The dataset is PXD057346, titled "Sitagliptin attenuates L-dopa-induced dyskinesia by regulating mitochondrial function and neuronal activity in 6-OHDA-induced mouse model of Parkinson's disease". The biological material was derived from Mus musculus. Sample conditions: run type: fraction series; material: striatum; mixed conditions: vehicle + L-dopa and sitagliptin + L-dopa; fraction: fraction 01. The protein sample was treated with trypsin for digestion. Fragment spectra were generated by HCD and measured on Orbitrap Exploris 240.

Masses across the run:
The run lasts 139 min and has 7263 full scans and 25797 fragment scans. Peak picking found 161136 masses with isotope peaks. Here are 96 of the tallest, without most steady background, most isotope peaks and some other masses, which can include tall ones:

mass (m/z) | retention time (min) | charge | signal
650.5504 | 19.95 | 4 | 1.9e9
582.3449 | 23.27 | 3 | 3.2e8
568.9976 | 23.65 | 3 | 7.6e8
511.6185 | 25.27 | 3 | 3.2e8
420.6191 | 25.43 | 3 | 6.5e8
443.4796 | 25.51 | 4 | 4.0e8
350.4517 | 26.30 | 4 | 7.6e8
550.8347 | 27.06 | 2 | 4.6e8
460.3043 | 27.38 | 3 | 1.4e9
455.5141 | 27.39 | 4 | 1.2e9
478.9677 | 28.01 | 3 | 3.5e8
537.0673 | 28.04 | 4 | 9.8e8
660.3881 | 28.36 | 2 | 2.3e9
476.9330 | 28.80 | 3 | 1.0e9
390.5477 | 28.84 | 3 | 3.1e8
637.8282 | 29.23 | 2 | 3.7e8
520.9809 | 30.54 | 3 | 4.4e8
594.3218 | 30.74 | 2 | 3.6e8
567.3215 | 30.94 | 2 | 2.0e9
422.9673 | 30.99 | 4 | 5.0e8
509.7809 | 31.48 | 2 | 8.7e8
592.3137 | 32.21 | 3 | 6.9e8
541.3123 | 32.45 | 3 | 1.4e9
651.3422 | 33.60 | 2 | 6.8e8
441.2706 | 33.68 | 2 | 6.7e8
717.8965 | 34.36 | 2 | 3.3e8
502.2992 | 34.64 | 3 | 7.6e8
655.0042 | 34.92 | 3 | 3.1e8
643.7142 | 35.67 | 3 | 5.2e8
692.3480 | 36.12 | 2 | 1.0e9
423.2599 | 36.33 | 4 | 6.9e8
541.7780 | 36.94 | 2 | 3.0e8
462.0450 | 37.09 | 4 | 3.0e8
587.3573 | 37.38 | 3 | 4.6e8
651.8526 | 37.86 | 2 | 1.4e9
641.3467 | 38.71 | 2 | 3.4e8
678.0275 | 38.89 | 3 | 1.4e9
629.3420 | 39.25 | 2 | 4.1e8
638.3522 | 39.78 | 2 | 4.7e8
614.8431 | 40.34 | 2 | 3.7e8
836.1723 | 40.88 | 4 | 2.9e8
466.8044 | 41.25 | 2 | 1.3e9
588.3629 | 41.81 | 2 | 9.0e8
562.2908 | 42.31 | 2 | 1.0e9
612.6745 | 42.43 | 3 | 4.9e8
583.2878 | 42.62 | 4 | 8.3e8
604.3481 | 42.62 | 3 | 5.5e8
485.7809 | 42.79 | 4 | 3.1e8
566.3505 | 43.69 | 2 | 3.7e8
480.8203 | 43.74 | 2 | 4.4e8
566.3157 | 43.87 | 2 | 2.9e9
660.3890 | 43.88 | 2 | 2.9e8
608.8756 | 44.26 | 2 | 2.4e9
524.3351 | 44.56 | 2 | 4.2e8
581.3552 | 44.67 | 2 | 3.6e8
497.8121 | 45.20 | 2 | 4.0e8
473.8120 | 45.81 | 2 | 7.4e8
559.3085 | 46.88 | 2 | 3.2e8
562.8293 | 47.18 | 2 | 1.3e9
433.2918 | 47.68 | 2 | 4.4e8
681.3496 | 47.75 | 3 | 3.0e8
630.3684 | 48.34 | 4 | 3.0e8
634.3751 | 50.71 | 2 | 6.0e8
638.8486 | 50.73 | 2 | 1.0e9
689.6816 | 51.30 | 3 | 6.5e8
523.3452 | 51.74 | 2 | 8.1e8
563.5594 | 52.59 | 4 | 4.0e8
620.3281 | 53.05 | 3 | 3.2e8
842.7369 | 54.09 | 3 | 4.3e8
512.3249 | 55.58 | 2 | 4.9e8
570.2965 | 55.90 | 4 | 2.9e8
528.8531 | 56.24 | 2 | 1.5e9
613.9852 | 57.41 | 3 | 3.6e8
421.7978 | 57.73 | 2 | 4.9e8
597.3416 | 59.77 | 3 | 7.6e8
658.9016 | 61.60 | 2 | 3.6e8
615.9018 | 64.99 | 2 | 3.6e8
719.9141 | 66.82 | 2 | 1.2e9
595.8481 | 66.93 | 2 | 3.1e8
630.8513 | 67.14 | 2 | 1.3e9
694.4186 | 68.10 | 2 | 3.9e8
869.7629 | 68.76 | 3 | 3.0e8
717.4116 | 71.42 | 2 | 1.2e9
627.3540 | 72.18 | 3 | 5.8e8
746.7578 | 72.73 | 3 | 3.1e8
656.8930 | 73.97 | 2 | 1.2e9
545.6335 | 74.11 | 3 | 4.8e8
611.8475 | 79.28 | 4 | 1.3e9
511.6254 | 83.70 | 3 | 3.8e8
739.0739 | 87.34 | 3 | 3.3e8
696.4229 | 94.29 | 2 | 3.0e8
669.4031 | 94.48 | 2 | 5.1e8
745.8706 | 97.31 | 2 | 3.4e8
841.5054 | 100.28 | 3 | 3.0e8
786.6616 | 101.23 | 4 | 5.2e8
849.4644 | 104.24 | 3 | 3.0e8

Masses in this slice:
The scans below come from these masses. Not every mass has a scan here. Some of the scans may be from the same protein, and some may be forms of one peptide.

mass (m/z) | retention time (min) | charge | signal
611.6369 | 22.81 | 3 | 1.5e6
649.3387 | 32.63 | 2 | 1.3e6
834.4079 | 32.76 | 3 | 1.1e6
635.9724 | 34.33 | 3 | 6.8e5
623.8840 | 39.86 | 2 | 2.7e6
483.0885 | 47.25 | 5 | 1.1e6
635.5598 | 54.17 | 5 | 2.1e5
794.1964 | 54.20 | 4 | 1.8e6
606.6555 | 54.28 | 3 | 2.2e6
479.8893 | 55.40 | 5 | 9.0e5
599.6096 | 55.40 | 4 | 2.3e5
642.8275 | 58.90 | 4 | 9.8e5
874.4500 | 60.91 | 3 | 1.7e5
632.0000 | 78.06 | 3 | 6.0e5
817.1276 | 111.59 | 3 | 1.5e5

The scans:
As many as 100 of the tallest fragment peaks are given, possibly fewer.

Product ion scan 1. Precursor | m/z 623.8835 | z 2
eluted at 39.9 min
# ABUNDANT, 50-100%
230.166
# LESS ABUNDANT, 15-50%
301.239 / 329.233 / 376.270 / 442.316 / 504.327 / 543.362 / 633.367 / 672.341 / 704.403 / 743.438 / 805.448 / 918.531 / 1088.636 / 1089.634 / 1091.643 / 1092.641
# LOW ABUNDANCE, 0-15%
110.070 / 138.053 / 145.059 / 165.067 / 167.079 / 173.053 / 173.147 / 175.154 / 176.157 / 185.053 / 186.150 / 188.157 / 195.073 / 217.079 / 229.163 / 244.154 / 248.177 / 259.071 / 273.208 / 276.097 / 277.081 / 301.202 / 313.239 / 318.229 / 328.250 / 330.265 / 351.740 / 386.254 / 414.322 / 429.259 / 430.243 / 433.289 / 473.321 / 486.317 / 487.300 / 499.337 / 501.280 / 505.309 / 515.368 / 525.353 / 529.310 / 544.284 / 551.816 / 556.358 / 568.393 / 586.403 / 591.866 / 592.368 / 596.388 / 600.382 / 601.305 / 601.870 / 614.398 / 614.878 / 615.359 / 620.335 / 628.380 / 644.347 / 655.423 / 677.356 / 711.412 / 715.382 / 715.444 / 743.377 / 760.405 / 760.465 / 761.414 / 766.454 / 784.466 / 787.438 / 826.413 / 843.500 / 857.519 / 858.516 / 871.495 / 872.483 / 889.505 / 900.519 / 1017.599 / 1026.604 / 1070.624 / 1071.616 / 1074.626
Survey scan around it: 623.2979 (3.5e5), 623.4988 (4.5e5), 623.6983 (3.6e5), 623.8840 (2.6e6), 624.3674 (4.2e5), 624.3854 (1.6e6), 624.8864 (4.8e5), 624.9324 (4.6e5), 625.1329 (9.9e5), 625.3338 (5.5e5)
Plausible peptides:
  [TMT6plex]-VLTAEQK[TMT6plex] | 99%
From: Uridine-cytidine kinase 1 (Uck1, P52623)
Annotated peaks: 230.166 tag ion, 301.239 a1, 329.233 b1, 376.270 y1, 414.322 a2, 442.316 b2, 486.317 y2-H2O, 487.300 y2-NH3, 504.327 y2, 515.368 a3, 525.353 b3-H2O, 543.362 b3, 586.403 a4, 596.388 b4-H2O, 614.398 b4, 614.878 precursor-H2O^2, 615.359 y3-H2O, 633.367 y3, 704.403 y4, 715.444 a5, 743.438 b5, 787.438 y5-H2O, 805.448 y5, 843.500 a6, 871.495 b6, 900.519 y6-H2O, 918.531 y6

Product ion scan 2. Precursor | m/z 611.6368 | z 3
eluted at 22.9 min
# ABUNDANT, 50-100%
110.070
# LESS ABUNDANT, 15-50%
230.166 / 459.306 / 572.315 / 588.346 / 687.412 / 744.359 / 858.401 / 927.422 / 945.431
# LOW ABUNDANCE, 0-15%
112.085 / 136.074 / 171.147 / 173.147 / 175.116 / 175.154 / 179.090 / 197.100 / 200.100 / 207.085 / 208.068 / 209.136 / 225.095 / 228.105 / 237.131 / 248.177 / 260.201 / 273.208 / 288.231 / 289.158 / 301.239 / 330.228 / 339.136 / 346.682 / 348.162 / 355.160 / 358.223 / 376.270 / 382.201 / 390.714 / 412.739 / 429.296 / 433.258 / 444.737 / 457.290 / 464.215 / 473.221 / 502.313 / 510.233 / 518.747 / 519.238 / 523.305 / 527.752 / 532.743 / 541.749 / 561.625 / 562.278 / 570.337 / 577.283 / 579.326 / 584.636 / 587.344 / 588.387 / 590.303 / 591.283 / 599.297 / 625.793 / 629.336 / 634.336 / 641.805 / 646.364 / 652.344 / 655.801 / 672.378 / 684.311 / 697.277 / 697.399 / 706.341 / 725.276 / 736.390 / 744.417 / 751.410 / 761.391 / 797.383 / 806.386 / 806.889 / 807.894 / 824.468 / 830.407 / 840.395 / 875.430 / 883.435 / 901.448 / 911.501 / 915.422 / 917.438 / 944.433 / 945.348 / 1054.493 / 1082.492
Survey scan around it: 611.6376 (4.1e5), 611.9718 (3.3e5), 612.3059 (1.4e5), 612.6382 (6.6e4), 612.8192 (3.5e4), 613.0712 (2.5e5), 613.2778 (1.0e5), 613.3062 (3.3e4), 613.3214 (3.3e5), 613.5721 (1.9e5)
Plausible peptides:
  [TMT6plex]-QVDGDNSHVEM[Oxidation]K[TMT6plex] | 99%
From: Transferrin receptor protein 1 (Tfrc, Q62351)
Annotated peaks: 110.070 imm. H, 197.100 int(SH-CO), 207.085 int(SH-H2O), 209.136 int(HV-CO), 225.095 int(SH), 230.166 tag ion, 237.131 int(HV), 330.228 a1, 339.136 int(NSH), 358.223 b1, 376.270 y1, 412.739 y5-CH4SO^2, 429.296 a2, 444.737 y5^2, 457.290 b2, 459.306 y2-CH4SO, 523.305 y2, 532.743 b8-H2O^2, 541.749 b8^2, 572.315 b3, 588.346 y3-CH4SO, 590.303 precursor-CH4SO^3, 591.283 b9^2, 629.336 b4, 634.336 y3-H2O, 652.344 y3, 655.801 b10^2, 687.412 y4-CH4SO, 744.359 b5, 751.410 y4, 824.468 y5-CH4SO, 830.407 a6, 840.395 b6-H2O, 858.401 b6, 911.501 y6-CH4SO, 917.438 a7, 927.422 b7-H2O, 945.431 b7, 1054.493 a8, 1082.492 b8

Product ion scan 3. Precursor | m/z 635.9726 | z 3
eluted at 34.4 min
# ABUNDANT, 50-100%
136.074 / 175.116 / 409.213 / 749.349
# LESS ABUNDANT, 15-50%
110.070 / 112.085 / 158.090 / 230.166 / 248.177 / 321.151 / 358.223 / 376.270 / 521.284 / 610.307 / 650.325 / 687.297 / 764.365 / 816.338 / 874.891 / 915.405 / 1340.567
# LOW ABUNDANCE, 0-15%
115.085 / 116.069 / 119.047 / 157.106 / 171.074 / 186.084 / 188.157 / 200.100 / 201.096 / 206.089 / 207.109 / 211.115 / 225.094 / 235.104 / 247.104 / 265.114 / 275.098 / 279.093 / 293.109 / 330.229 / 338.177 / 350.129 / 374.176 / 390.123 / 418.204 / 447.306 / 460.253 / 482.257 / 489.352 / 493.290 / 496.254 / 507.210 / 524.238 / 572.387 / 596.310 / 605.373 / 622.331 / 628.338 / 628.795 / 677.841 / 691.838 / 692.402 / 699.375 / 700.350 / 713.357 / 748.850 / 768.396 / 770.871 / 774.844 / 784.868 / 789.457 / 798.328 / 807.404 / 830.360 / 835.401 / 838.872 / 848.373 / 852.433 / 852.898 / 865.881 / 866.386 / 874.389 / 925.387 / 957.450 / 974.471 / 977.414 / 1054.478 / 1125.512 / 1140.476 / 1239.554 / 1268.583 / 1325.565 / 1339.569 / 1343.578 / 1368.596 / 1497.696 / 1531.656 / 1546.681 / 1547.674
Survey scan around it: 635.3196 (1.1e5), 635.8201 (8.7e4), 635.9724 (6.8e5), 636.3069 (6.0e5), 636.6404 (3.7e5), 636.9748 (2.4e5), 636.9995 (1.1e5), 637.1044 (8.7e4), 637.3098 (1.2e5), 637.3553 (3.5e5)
Plausible peptides:
  [TMT6plex]-QYENARVEYDAYR | 99%
From: Arfaptin-1 (Arfip1, G5E8V9)
Annotated peaks: 112.085 imm. R-NH3, 136.074 imm. Y, 157.106 y1-H2O, 158.090 y1-NH3, 175.116 y1, 186.084 int(NA), 207.109 int(AY-CO), 230.166 tag ion, 235.104 int(AY), 265.114 int(YE-CO), 275.098 int(YE-H2O), 279.093 int(YD), 293.109 int(YE), 321.151 y2-NH3, 330.229 a1, 338.177 y2, 350.129 int(YDA), 358.223 b1, 409.213 y3, 493.290 a2, 496.254 b6^2, 507.210 y4-NH3, 521.284 b2, 524.238 y4, 610.307 b8^2, 622.331 a3, 628.795 y10^2, 650.325 b3, 687.297 y5, 691.838 b9^2, 749.349 b10^2, 764.365 b4, 774.844 y12^2, 784.868 b11^2, 798.328 y6-H2O, 807.404 a5, 816.338 y6, 835.401 b5, 915.405 y7, 974.471 b6-NH3, 1054.478 y8-NH3, 1125.512 y9-NH3, 1239.554 y10-NH3, 1368.596 y11-NH3, 1497.696 b10, 1531.656 y12-NH3

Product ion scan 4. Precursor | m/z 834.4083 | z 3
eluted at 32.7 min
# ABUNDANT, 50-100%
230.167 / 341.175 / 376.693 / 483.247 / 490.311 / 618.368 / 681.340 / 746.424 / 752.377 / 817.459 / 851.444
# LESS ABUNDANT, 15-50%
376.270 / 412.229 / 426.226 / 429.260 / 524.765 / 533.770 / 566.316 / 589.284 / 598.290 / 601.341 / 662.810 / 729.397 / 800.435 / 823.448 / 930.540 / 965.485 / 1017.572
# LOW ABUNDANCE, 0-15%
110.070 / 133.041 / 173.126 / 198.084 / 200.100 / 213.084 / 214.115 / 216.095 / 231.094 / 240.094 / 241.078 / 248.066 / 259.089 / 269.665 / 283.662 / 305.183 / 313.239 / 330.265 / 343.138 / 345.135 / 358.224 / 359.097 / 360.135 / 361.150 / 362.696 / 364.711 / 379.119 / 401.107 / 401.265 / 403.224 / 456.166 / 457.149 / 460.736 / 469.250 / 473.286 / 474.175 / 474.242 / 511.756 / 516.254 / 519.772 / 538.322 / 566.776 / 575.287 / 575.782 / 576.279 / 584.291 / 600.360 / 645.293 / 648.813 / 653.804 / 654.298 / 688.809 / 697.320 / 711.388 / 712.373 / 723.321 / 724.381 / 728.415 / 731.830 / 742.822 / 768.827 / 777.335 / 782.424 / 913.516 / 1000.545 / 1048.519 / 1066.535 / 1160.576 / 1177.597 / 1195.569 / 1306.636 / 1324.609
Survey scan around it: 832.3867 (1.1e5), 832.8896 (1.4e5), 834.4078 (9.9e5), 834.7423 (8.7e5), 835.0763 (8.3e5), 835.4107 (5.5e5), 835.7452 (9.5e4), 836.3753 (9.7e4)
Plausible peptides:
  [TMT6plex]-QAHDAVNTEEC[Carbamidomethyl]SLAQQNK[TMT6plex] | 99%
From: DmX-like protein 1 (Dmxl1, Q6PNC0)
Annotated peaks: 110.070 imm. H, 133.041 imm. C(cam), 198.084 int(NT-H2O), 200.100 int(AQ), 213.084 int(TE-H2O), 214.115 int(VN), 216.095 int(NT), 230.167 tag ion, 231.094 int(TE), 241.078 int(EE-H2O), 248.066 int(C[Carbamidomethyl]S), 259.089 int(EE), 283.662 b3^2, 341.175 b4^2, 343.138 int(C[Carbamidomethyl]SL-H2O), 345.135 int(NTE), 358.224 b1, 360.135 int(TEE), 361.150 int(C[Carbamidomethyl]SL), 376.270 y1, 376.693 b5^2, 401.265 a2, 412.229 b2-NH3, 426.226 b6^2, 429.260 b2, 473.286 y2-NH3, 474.175 int(NTEE), 474.242 b7-H2O^2, 483.247 b7^2, 490.311 y2, 524.765 b8-H2O^2, 533.770 b8^2, 538.322 a3, 566.316 b3, 589.284 b9-H2O^2, 598.290 b9^2, 600.360 y3-H2O, 601.341 y3-NH3, 618.368 y3, 653.804 b10-H2O^2, 654.298 b10-NH3^2, 662.810 b10^2, 681.340 b4, 724.381 a5, 728.415 y4-H2O, 729.397 y4-NH3, 742.822 b11^2, 746.424 y4, 752.377 b5, 777.335 b12-H2O^2, 800.435 y5-NH3, 817.459 y5, 823.448 a6, 851.444 b6, 913.516 y6-NH3, 930.540 y6, 965.485 b7, 1000.545 y7-NH3, 1017.572 y7, 1048.519 b8-H2O, 1066.535 b8, 1160.576 y8-NH3, 1177.597 y8, 1195.569 b9, 1306.636 y9, 1324.609 b10

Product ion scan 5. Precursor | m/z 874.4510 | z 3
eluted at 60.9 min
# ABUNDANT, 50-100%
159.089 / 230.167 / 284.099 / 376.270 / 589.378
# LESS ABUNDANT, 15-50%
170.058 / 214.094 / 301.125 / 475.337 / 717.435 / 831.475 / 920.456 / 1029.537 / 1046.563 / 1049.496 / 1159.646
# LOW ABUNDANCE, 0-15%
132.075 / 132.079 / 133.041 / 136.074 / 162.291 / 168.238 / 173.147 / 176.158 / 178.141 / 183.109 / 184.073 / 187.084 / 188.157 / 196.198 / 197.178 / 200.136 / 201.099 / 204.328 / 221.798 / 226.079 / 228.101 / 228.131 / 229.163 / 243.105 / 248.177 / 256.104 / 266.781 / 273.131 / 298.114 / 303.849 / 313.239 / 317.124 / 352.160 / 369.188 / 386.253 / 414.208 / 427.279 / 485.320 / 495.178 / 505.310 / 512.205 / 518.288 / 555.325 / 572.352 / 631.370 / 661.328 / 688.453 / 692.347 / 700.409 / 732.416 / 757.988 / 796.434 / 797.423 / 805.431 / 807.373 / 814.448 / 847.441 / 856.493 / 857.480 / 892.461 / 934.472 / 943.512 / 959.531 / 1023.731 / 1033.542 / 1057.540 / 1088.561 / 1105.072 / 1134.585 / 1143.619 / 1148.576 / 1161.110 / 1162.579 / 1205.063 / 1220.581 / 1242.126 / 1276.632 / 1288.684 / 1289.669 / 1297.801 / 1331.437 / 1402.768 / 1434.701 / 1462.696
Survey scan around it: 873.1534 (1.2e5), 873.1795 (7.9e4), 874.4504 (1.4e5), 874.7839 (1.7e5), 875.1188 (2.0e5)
Plausible peptides:
  WNIDSSC[Carbamidomethyl]K[TMT6plex]LELSQNQNVK[TMT6plex] | 99%
From: Transferrin receptor protein 1 (Tfrc, Q62351)
Annotated peaks: 133.041 imm. C(cam), 159.089 imm. W, 200.136 int(NI-CO), 228.131 int(NI), 230.167 tag ion, 243.105 int(QN), 273.131 a2, 284.099 b2-NH3, 301.125 b2, 376.270 y1, 414.208 b3, 475.337 y2, 512.205 b4-NH3, 518.288 int(C[Carbamidomethyl]K[TMT6plex]), 572.352 y3-NH3, 589.378 y3, 631.370 int(C[Carbamidomethyl]K[TMT6plex]L), 692.347 int(SSC[Carbamidomethyl]K[TMT6plex]), 700.409 y4-NH3, 717.435 y4, 814.448 y5-NH3, 831.475 y5, 959.531 y6, 1029.537 y7-NH3, 1046.563 y7, 1159.646 y8, 1161.110 y16^2, 1220.581 b8, 1288.684 y9, 1434.701 a10, 1462.696 b10

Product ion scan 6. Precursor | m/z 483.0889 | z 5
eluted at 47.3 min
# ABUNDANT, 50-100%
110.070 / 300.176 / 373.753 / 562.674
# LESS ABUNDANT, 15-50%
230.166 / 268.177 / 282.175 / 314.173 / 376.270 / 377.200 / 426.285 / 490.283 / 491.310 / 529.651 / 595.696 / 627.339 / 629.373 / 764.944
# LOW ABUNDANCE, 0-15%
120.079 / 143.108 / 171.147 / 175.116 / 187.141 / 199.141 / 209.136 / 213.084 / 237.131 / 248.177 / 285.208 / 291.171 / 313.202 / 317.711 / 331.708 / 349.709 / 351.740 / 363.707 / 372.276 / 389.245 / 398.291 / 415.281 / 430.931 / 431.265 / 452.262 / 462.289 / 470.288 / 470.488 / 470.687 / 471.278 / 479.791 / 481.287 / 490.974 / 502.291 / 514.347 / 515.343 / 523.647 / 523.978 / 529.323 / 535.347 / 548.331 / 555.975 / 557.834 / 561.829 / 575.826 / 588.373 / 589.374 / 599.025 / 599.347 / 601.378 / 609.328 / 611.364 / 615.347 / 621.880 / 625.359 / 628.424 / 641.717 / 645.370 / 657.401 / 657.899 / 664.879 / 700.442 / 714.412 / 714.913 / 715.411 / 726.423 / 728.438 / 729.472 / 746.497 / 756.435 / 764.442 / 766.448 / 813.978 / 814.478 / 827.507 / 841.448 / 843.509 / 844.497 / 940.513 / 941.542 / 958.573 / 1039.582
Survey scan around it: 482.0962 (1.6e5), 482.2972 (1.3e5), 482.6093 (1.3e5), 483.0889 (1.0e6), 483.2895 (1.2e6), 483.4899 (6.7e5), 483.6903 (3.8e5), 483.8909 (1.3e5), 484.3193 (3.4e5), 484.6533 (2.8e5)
Plausible peptides:
  [TMT6plex]-M[Oxidation]LHVVDGK[TMT6plex]VPDTLRK[TMT6plex] | 99%
From: Ubiquitin carboxyl-terminal hydrolase 32 (Usp32, F8VPZ3)
Annotated peaks: 110.070 imm. H, 171.147 int(VV-CO), 199.141 int(VV), 209.136 int(HV-CO), 213.084 int(PD), 230.166 tag ion, 237.131 int(HV), 314.173 b3^2, 363.707 b4^2, 373.753 y4^2, 376.270 y1, 377.200 b1, 415.281 int(GK[TMT6plex]), 426.285 b2-CH4SO, 431.265 y5^2, 452.262 b8^3, 462.289 a2, 470.288 precursor-CH4SO^5, 470.488 precursor-CH4SO^5 isotope, 470.687 precursor-CH4SO^5 2nd isotope, 471.278 y6-NH3^2, 479.791 y6^2, 490.283 b2, 491.310 y9^3, 514.347 int(GK[TMT6plex]V), 515.343 y2-NH3, 529.323 y7^2, 529.651 y10^3, 555.975 b11^3, 562.674 y11^3, 595.696 y12^3, 599.347 a3, 609.328 b3-H2O, 627.339 b3, 628.424 y3-NH3, 629.373 int(VDGK[TMT6plex]), 729.472 y4-NH3, 746.497 y4, 843.509 y11^2, 844.497 y5-NH3, 941.542 y6-NH3, 958.573 y6

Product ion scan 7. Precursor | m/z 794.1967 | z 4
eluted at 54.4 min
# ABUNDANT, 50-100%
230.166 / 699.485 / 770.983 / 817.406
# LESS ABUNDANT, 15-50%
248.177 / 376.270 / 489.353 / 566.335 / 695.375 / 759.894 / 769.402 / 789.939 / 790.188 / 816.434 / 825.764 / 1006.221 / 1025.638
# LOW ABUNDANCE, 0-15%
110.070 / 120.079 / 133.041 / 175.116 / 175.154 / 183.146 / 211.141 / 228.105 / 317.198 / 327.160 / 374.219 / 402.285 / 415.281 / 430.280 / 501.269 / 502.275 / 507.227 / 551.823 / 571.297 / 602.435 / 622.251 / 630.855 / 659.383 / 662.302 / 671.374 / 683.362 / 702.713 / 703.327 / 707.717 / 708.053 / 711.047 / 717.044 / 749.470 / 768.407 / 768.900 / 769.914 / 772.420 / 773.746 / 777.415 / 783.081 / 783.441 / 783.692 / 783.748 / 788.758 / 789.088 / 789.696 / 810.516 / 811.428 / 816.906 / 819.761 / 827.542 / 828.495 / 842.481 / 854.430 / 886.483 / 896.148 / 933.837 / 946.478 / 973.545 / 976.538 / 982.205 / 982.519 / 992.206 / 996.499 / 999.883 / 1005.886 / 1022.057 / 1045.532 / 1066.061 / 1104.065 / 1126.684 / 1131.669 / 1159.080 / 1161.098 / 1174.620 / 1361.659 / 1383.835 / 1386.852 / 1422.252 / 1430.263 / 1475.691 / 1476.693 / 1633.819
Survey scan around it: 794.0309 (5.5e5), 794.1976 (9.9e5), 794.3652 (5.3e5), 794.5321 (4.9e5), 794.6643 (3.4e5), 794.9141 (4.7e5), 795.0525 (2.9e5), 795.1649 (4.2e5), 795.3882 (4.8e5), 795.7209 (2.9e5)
Plausible peptides:
  [TMT6plex]-SITQK[TMT6plex]DEEEDGK[TMT6plex]TPTQPLLK[TMT6plex] | 99%
From: Solute carrier family 12 member 2 (Slc12a2, P55012)
Annotated peaks: 183.146 int(PL-CO), 211.141 int(PL), 230.166 tag ion, 317.198 b1, 327.160 int(PTQ), 376.270 y1, 402.285 a2, 415.281 int(GK[TMT6plex]), 430.280 b2, 489.353 y2, 566.335 b6^2, 602.435 y3, 630.855 b7^2, 659.383 b4, 683.362 b12^3, 695.375 b8^2, 699.485 y4, 717.044 b13^3, 759.894 b9^2, 770.983 y10^2, 783.081 b15^3, 789.696 precursor-H2O^4, 789.939 precursor-NH3^4, 790.188 precursor-NH3^4 isotope, 810.516 y5-NH3, 817.406 b10^2, 825.764 b16^3, 827.542 y5, 828.495 y11^2, 1022.057 y14^2, 1025.638 y7, 1066.061 b13-H2O^2, 1126.684 y8, 1131.669 b6, 1633.819 b10

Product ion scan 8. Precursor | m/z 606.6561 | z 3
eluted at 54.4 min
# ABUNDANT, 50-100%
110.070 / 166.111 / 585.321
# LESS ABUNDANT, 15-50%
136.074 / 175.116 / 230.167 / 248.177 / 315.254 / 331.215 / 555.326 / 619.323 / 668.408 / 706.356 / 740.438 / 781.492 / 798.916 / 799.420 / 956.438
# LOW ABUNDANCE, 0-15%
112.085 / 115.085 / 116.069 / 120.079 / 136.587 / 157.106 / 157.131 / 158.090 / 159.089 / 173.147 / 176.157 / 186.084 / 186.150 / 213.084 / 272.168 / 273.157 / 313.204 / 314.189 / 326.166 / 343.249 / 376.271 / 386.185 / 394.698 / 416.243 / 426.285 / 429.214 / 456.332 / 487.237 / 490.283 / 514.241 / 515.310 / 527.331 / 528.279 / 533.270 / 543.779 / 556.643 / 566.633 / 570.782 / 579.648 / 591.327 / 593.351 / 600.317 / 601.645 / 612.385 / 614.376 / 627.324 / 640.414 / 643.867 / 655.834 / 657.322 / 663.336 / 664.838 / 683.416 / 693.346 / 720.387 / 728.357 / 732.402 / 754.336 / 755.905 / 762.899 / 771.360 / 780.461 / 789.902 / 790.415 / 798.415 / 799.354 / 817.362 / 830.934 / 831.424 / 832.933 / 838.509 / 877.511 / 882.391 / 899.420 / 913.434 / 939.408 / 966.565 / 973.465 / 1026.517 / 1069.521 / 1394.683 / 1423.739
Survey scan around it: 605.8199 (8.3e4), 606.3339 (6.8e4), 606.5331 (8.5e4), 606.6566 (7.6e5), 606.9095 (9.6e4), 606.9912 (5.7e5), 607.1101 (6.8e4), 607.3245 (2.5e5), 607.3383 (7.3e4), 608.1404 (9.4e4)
Plausible peptides:
  [TMT6plex]-IM[Oxidation]ELLGQNEVDRR | 99%
From: Uridine-cytidine kinase 1 (Uck1, P52623)
Annotated peaks: 112.085 imm. R-NH3, 157.106 y1-H2O, 158.090 y1-NH3, 166.111 y2^2, 175.116 y1, 230.167 tag ion, 273.157 y4^2, 313.204 y2-H2O, 314.189 y2-NH3, 315.254 a1, 331.215 y2, 343.249 b1, 386.185 y6-NH3^2, 394.698 y6^2, 426.285 b2-CH4SO, 429.214 y3-NH3, 487.237 y8^2, 490.283 b2, 528.279 y4-NH3, 543.779 y9^2, 555.326 b3-CH4SO, 585.321 precursor-CH4SO^3, 591.327 a3, 600.317 y10^2, 619.323 b3, 655.834 y11-H2O^2, 657.322 y5-NH3, 664.838 y11^2, 668.408 b4-CH4SO, 732.402 b4, 771.360 y6-NH3, 781.492 b5-CH4SO, 838.509 b6-CH4SO, 899.420 y7-NH3, 956.438 y8-NH3, 966.565 b7-CH4SO, 973.465 y8, 1069.521 y9-NH3, 1423.739 b11-CH4SO

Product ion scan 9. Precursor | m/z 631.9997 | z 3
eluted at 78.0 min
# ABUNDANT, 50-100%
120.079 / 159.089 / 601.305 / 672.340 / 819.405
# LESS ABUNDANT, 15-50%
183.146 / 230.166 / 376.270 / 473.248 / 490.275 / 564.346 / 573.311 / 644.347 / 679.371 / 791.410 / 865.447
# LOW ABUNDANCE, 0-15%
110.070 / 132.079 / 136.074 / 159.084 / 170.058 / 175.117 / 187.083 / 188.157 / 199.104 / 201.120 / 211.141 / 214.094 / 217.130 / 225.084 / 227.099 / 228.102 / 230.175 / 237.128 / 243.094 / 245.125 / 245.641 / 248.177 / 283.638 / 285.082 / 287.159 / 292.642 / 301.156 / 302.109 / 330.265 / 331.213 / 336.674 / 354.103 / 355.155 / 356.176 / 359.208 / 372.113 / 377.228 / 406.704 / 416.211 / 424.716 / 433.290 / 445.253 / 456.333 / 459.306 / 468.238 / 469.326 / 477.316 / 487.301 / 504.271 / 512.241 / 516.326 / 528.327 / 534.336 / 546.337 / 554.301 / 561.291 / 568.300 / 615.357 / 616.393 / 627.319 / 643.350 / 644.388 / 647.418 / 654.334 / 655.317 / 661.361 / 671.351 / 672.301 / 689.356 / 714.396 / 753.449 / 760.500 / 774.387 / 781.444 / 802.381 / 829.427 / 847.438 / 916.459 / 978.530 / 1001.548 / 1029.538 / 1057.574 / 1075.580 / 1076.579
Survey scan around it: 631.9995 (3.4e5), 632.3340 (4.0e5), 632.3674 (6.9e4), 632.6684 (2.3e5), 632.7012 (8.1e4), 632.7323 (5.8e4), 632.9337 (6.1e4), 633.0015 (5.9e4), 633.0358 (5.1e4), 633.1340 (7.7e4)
Plausible peptides:
  [TMT6plex]-ENQAFPLWDSTK[TMT6plex] | 99%
From: DmX-like protein 1 (Dmxl1, Q6PNC0)
Annotated peaks: 120.079 imm. F, 159.089 imm. W, 183.146 int(PL-CO), 211.141 int(PL), 217.130 int(FP-CO), 230.166 tag ion, 245.125 int(FP), 302.109 int(WD), 331.213 a1, 359.208 b1, 376.270 y1, 424.716 y5-NH3^2, 445.253 a2, 459.306 y2-H2O, 473.248 b2, 477.316 y2, 512.241 int(PLWD), 546.337 y3-H2O, 564.346 y3, 573.311 a3, 601.305 b3, 644.347 a4, 654.334 b4-H2O, 655.317 b4-NH3, 661.361 y4-H2O, 672.340 b4, 679.371 y4, 791.410 a5, 802.381 b5-NH3, 819.405 b5, 847.438 y5-H2O, 865.447 y5, 916.459 b6, 978.530 y6, 1001.548 a7, 1029.538 b7, 1057.574 y7-H2O, 1075.580 y7, 1076.579 y7 isotope

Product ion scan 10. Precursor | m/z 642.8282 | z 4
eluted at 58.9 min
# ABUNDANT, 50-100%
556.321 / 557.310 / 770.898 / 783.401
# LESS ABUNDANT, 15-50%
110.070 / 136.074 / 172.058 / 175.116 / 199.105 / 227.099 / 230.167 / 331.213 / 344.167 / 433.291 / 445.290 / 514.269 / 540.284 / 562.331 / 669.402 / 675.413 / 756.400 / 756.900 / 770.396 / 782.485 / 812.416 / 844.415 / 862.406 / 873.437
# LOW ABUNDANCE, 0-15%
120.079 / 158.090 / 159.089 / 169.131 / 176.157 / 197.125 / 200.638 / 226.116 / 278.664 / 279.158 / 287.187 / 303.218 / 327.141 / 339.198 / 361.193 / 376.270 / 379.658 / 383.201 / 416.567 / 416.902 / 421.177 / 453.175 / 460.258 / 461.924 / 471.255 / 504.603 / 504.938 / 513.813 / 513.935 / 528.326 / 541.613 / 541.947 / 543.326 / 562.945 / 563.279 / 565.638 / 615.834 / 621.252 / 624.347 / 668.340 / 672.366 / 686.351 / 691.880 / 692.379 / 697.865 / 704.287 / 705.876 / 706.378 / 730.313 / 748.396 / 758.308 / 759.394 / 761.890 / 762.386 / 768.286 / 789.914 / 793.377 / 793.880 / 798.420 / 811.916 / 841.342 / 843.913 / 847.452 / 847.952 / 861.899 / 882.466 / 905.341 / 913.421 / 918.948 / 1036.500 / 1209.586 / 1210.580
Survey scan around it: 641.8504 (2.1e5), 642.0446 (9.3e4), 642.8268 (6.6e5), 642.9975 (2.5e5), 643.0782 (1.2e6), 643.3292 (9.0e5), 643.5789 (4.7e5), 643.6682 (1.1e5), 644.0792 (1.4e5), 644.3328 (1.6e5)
Plausible peptides:
  [TMT6plex]-TPQLIHGRDYEM[Oxidation]VPEPVWR | 99%
From: Ubiquitin carboxyl-terminal hydrolase 32 (Usp32, F8VPZ3)
Annotated peaks: 110.070 imm. H, 136.074 imm. Y, 158.090 y1-NH3, 159.089 imm. W, 169.131 int(VP-CO), 175.116 y1, 197.125 int(VP), 199.105 int(PE-CO), 226.116 int(PQ), 227.099 int(PE), 230.167 tag ion, 279.158 y4^2, 303.218 a1, 331.213 b1, 339.198 int(PQL), 344.167 y2-NH3, 361.193 y2, 383.201 y6-H2O^2, 416.567 b9^3, 416.902 b9^3 isotope, 460.258 y3, 513.935 b11^3, 528.326 a3, 540.284 y4-NH3, 556.321 b3, 557.310 y4, 562.945 b12^3, 615.834 b9-NH3^2, 624.347 b9^2, 668.340 y5-H2O, 669.402 b4, 686.351 y5, 705.876 b10^2, 706.378 b10^2 isotope, 761.890 b11-NH3^2, 762.386 b11-NH3^2 isotope, 770.396 b11^2, 770.898 b11^2 isotope, 782.485 b5, 783.401 y6, 843.913 b12^2, 882.466 y7

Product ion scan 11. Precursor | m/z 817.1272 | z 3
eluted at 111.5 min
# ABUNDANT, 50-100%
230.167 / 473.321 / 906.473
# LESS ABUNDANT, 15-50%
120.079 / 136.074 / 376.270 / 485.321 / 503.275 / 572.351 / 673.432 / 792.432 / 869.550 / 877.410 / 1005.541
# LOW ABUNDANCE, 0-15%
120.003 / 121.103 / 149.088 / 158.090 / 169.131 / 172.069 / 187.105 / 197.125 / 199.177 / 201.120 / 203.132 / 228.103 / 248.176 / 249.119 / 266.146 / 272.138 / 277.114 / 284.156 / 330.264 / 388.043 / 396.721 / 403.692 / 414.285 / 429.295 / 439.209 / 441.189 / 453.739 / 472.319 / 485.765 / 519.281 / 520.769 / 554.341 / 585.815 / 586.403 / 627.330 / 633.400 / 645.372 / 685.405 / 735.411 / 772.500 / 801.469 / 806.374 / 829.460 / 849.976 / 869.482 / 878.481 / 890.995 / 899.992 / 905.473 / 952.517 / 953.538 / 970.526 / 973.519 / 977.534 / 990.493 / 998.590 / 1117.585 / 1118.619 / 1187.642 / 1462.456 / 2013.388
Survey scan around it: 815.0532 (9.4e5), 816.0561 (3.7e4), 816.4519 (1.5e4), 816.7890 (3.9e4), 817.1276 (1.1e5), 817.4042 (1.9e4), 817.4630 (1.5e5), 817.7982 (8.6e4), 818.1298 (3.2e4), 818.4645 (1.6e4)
Plausible peptides:
  [TMT6plex]-IAASYGNVISVFEPVSLPK[TMT6plex] | 99%
From: DmX-like protein 1 (Dmxl1, Q6PNC0)
Annotated peaks: 120.079 imm. F, 136.074 imm. Y, 169.131 int(PV-CO), 172.069 int(GN), 187.105 int(SV), 197.125 int(PV), 201.120 int(IS), 230.167 tag ion, 249.119 int(FE-CO), 266.146 int(PVS-H2O), 277.114 int(FE), 284.156 int(PVS), 376.270 y1, 414.285 b2, 473.321 y2, 485.321 b3, 554.341 b4-H2O, 572.351 b4, 586.403 y3, 673.432 y4, 735.411 b5, 772.500 y5, 792.432 b6, 869.550 y6, 878.481 a7, 906.473 b7, 998.590 y7, 1005.541 b8, 1118.619 b9, 1187.642 b10-H2O

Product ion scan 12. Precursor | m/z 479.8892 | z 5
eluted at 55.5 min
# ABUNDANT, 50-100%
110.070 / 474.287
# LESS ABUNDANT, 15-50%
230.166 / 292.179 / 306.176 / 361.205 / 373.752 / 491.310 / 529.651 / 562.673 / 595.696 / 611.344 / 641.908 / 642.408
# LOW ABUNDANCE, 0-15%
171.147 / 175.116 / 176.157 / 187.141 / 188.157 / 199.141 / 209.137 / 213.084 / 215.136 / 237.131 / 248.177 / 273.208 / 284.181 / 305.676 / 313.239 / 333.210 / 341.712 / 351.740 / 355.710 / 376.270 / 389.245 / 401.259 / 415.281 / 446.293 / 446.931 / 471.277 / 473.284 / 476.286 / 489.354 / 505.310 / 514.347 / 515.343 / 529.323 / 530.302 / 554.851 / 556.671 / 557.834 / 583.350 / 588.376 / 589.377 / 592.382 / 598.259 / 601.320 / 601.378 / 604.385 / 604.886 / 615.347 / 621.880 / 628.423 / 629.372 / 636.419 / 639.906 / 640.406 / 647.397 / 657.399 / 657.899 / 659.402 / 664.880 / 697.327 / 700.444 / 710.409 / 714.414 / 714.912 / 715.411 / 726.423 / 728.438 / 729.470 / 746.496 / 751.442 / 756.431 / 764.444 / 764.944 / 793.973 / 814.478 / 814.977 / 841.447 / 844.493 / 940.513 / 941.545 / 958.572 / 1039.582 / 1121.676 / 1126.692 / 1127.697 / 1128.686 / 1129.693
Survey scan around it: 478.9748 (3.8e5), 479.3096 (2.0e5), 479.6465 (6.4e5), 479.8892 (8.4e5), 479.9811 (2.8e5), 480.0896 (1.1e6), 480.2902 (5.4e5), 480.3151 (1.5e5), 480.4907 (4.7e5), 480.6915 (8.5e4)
Against scan 6, the neutral mass is about 16.00 Da lighter. Recurring here: scan 6's y4, y4^2, y6, y7^2, y9^3, y10^3, y11^3 and y12^3. Shifted by that mass, divided by the ion's charge: scan 6's b1 to 361.205, b2 to 474.287, b3 to 611.344, b3^2 to 306.176, b4^2 to 355.710.
Plausible peptides:
  [TMT6plex]-MLHVVDGK[TMT6plex]VPDTLRK[TMT6plex] | 99%
From: Ubiquitin carboxyl-terminal hydrolase 32 (Usp32, F8VPZ3)
Annotated peaks: 110.070 imm. H, 171.147 int(VV-CO), 187.141 int(TL-CO), 199.141 int(VV), 209.137 int(HV-CO), 213.084 int(PD), 215.136 int(TL), 230.166 tag ion, 237.131 int(HV), 306.176 b3^2, 333.210 a1, 355.710 b4^2, 361.205 b1, 373.752 y4^2, 376.270 y1, 415.281 int(GK[TMT6plex]), 446.293 a2, 446.931 b8^3, 471.277 y6-NH3^2, 474.287 b2, 476.286 precursor-H2O^5, 491.310 y9^3, 514.347 int(GK[TMT6plex]V), 515.343 y2-NH3, 529.323 y7^2, 529.651 y10^3, 530.302 int(DGK[TMT6plex]), 562.673 y11^3, 583.350 a3, 595.696 y12^3, 611.344 b3, 628.423 y3-NH3, 629.372 int(VDGK[TMT6plex]), 710.409 b4, 729.470 y4-NH3, 746.496 y4, 793.973 y10^2, 844.493 y5-NH3, 941.545 y6-NH3, 958.572 y6

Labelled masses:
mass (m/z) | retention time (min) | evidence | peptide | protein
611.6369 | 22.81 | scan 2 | [TMT6plex]-QVDGDNSHVEM[Oxidation]K[TMT6plex] | Tfrc
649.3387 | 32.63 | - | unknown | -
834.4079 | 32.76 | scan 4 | [TMT6plex]-QAHDAVNTEEC[Carbamidomethyl]SLAQQNK[TMT6plex] | Dmxl1
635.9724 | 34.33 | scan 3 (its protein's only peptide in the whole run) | [TMT6plex]-QYENARVEYDAYR | Arfip1 (rests on one peptide)
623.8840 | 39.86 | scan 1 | [TMT6plex]-VLTAEQK[TMT6plex] | Uck1
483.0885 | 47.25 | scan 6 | [TMT6plex]-M[Oxidation]LHVVDGK[TMT6plex]VPDTLRK[TMT6plex] | Usp32
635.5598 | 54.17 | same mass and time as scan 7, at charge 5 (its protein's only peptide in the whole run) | [TMT6plex]-SITQK[TMT6plex]DEEEDGK[TMT6plex]TPTQPLLK[TMT6plex] | Slc12a2 (rests on one peptide)
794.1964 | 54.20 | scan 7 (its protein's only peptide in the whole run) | [TMT6plex]-SITQK[TMT6plex]DEEEDGK[TMT6plex]TPTQPLLK[TMT6plex] | Slc12a2 (rests on one peptide)
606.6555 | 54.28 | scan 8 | [TMT6plex]-IM[Oxidation]ELLGQNEVDRR | Uck1
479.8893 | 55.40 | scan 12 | [TMT6plex]-MLHVVDGK[TMT6plex]VPDTLRK[TMT6plex] | Usp32
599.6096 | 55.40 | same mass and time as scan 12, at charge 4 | [TMT6plex]-MLHVVDGK[TMT6plex]VPDTLRK[TMT6plex] | Usp32
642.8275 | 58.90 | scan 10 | [TMT6plex]-TPQLIHGRDYEM[Oxidation]VPEPVWR | Usp32
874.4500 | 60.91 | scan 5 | WNIDSSC[Carbamidomethyl]K[TMT6plex]LELSQNQNVK[TMT6plex] | Tfrc
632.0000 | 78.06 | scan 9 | [TMT6plex]-ENQAFPLWDSTK[TMT6plex] | Dmxl1
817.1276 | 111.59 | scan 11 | [TMT6plex]-IAASYGNVISVFEPVSLPK[TMT6plex] | Dmxl1

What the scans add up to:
- Scans 1 and 8: 2 peptides of Uridine-cytidine kinase 1 (Uck1, P52623). These scans cover residues 43-55 and 70-76 of its 277 residues.
- Scans 2 and 5: 2 peptides of Transferrin receptor protein 1 (Tfrc, Q62351). These scans cover residues 28-39 and 359-376 of its 763 residues.
- Scans 4, 9 and 11: 3 peptides of DmX-like protein 1 (Dmxl1, Q6PNC0). These scans cover residues 72-90, 669-686 and 1176-1187 of its 3013 residues.
- Scans 6, 10 and 12: 2 peptides of Ubiquitin carboxyl-terminal hydrolase 32 (Usp32, F8VPZ3). These scans cover residues 119-133 and 550-568 of its 1604 residues.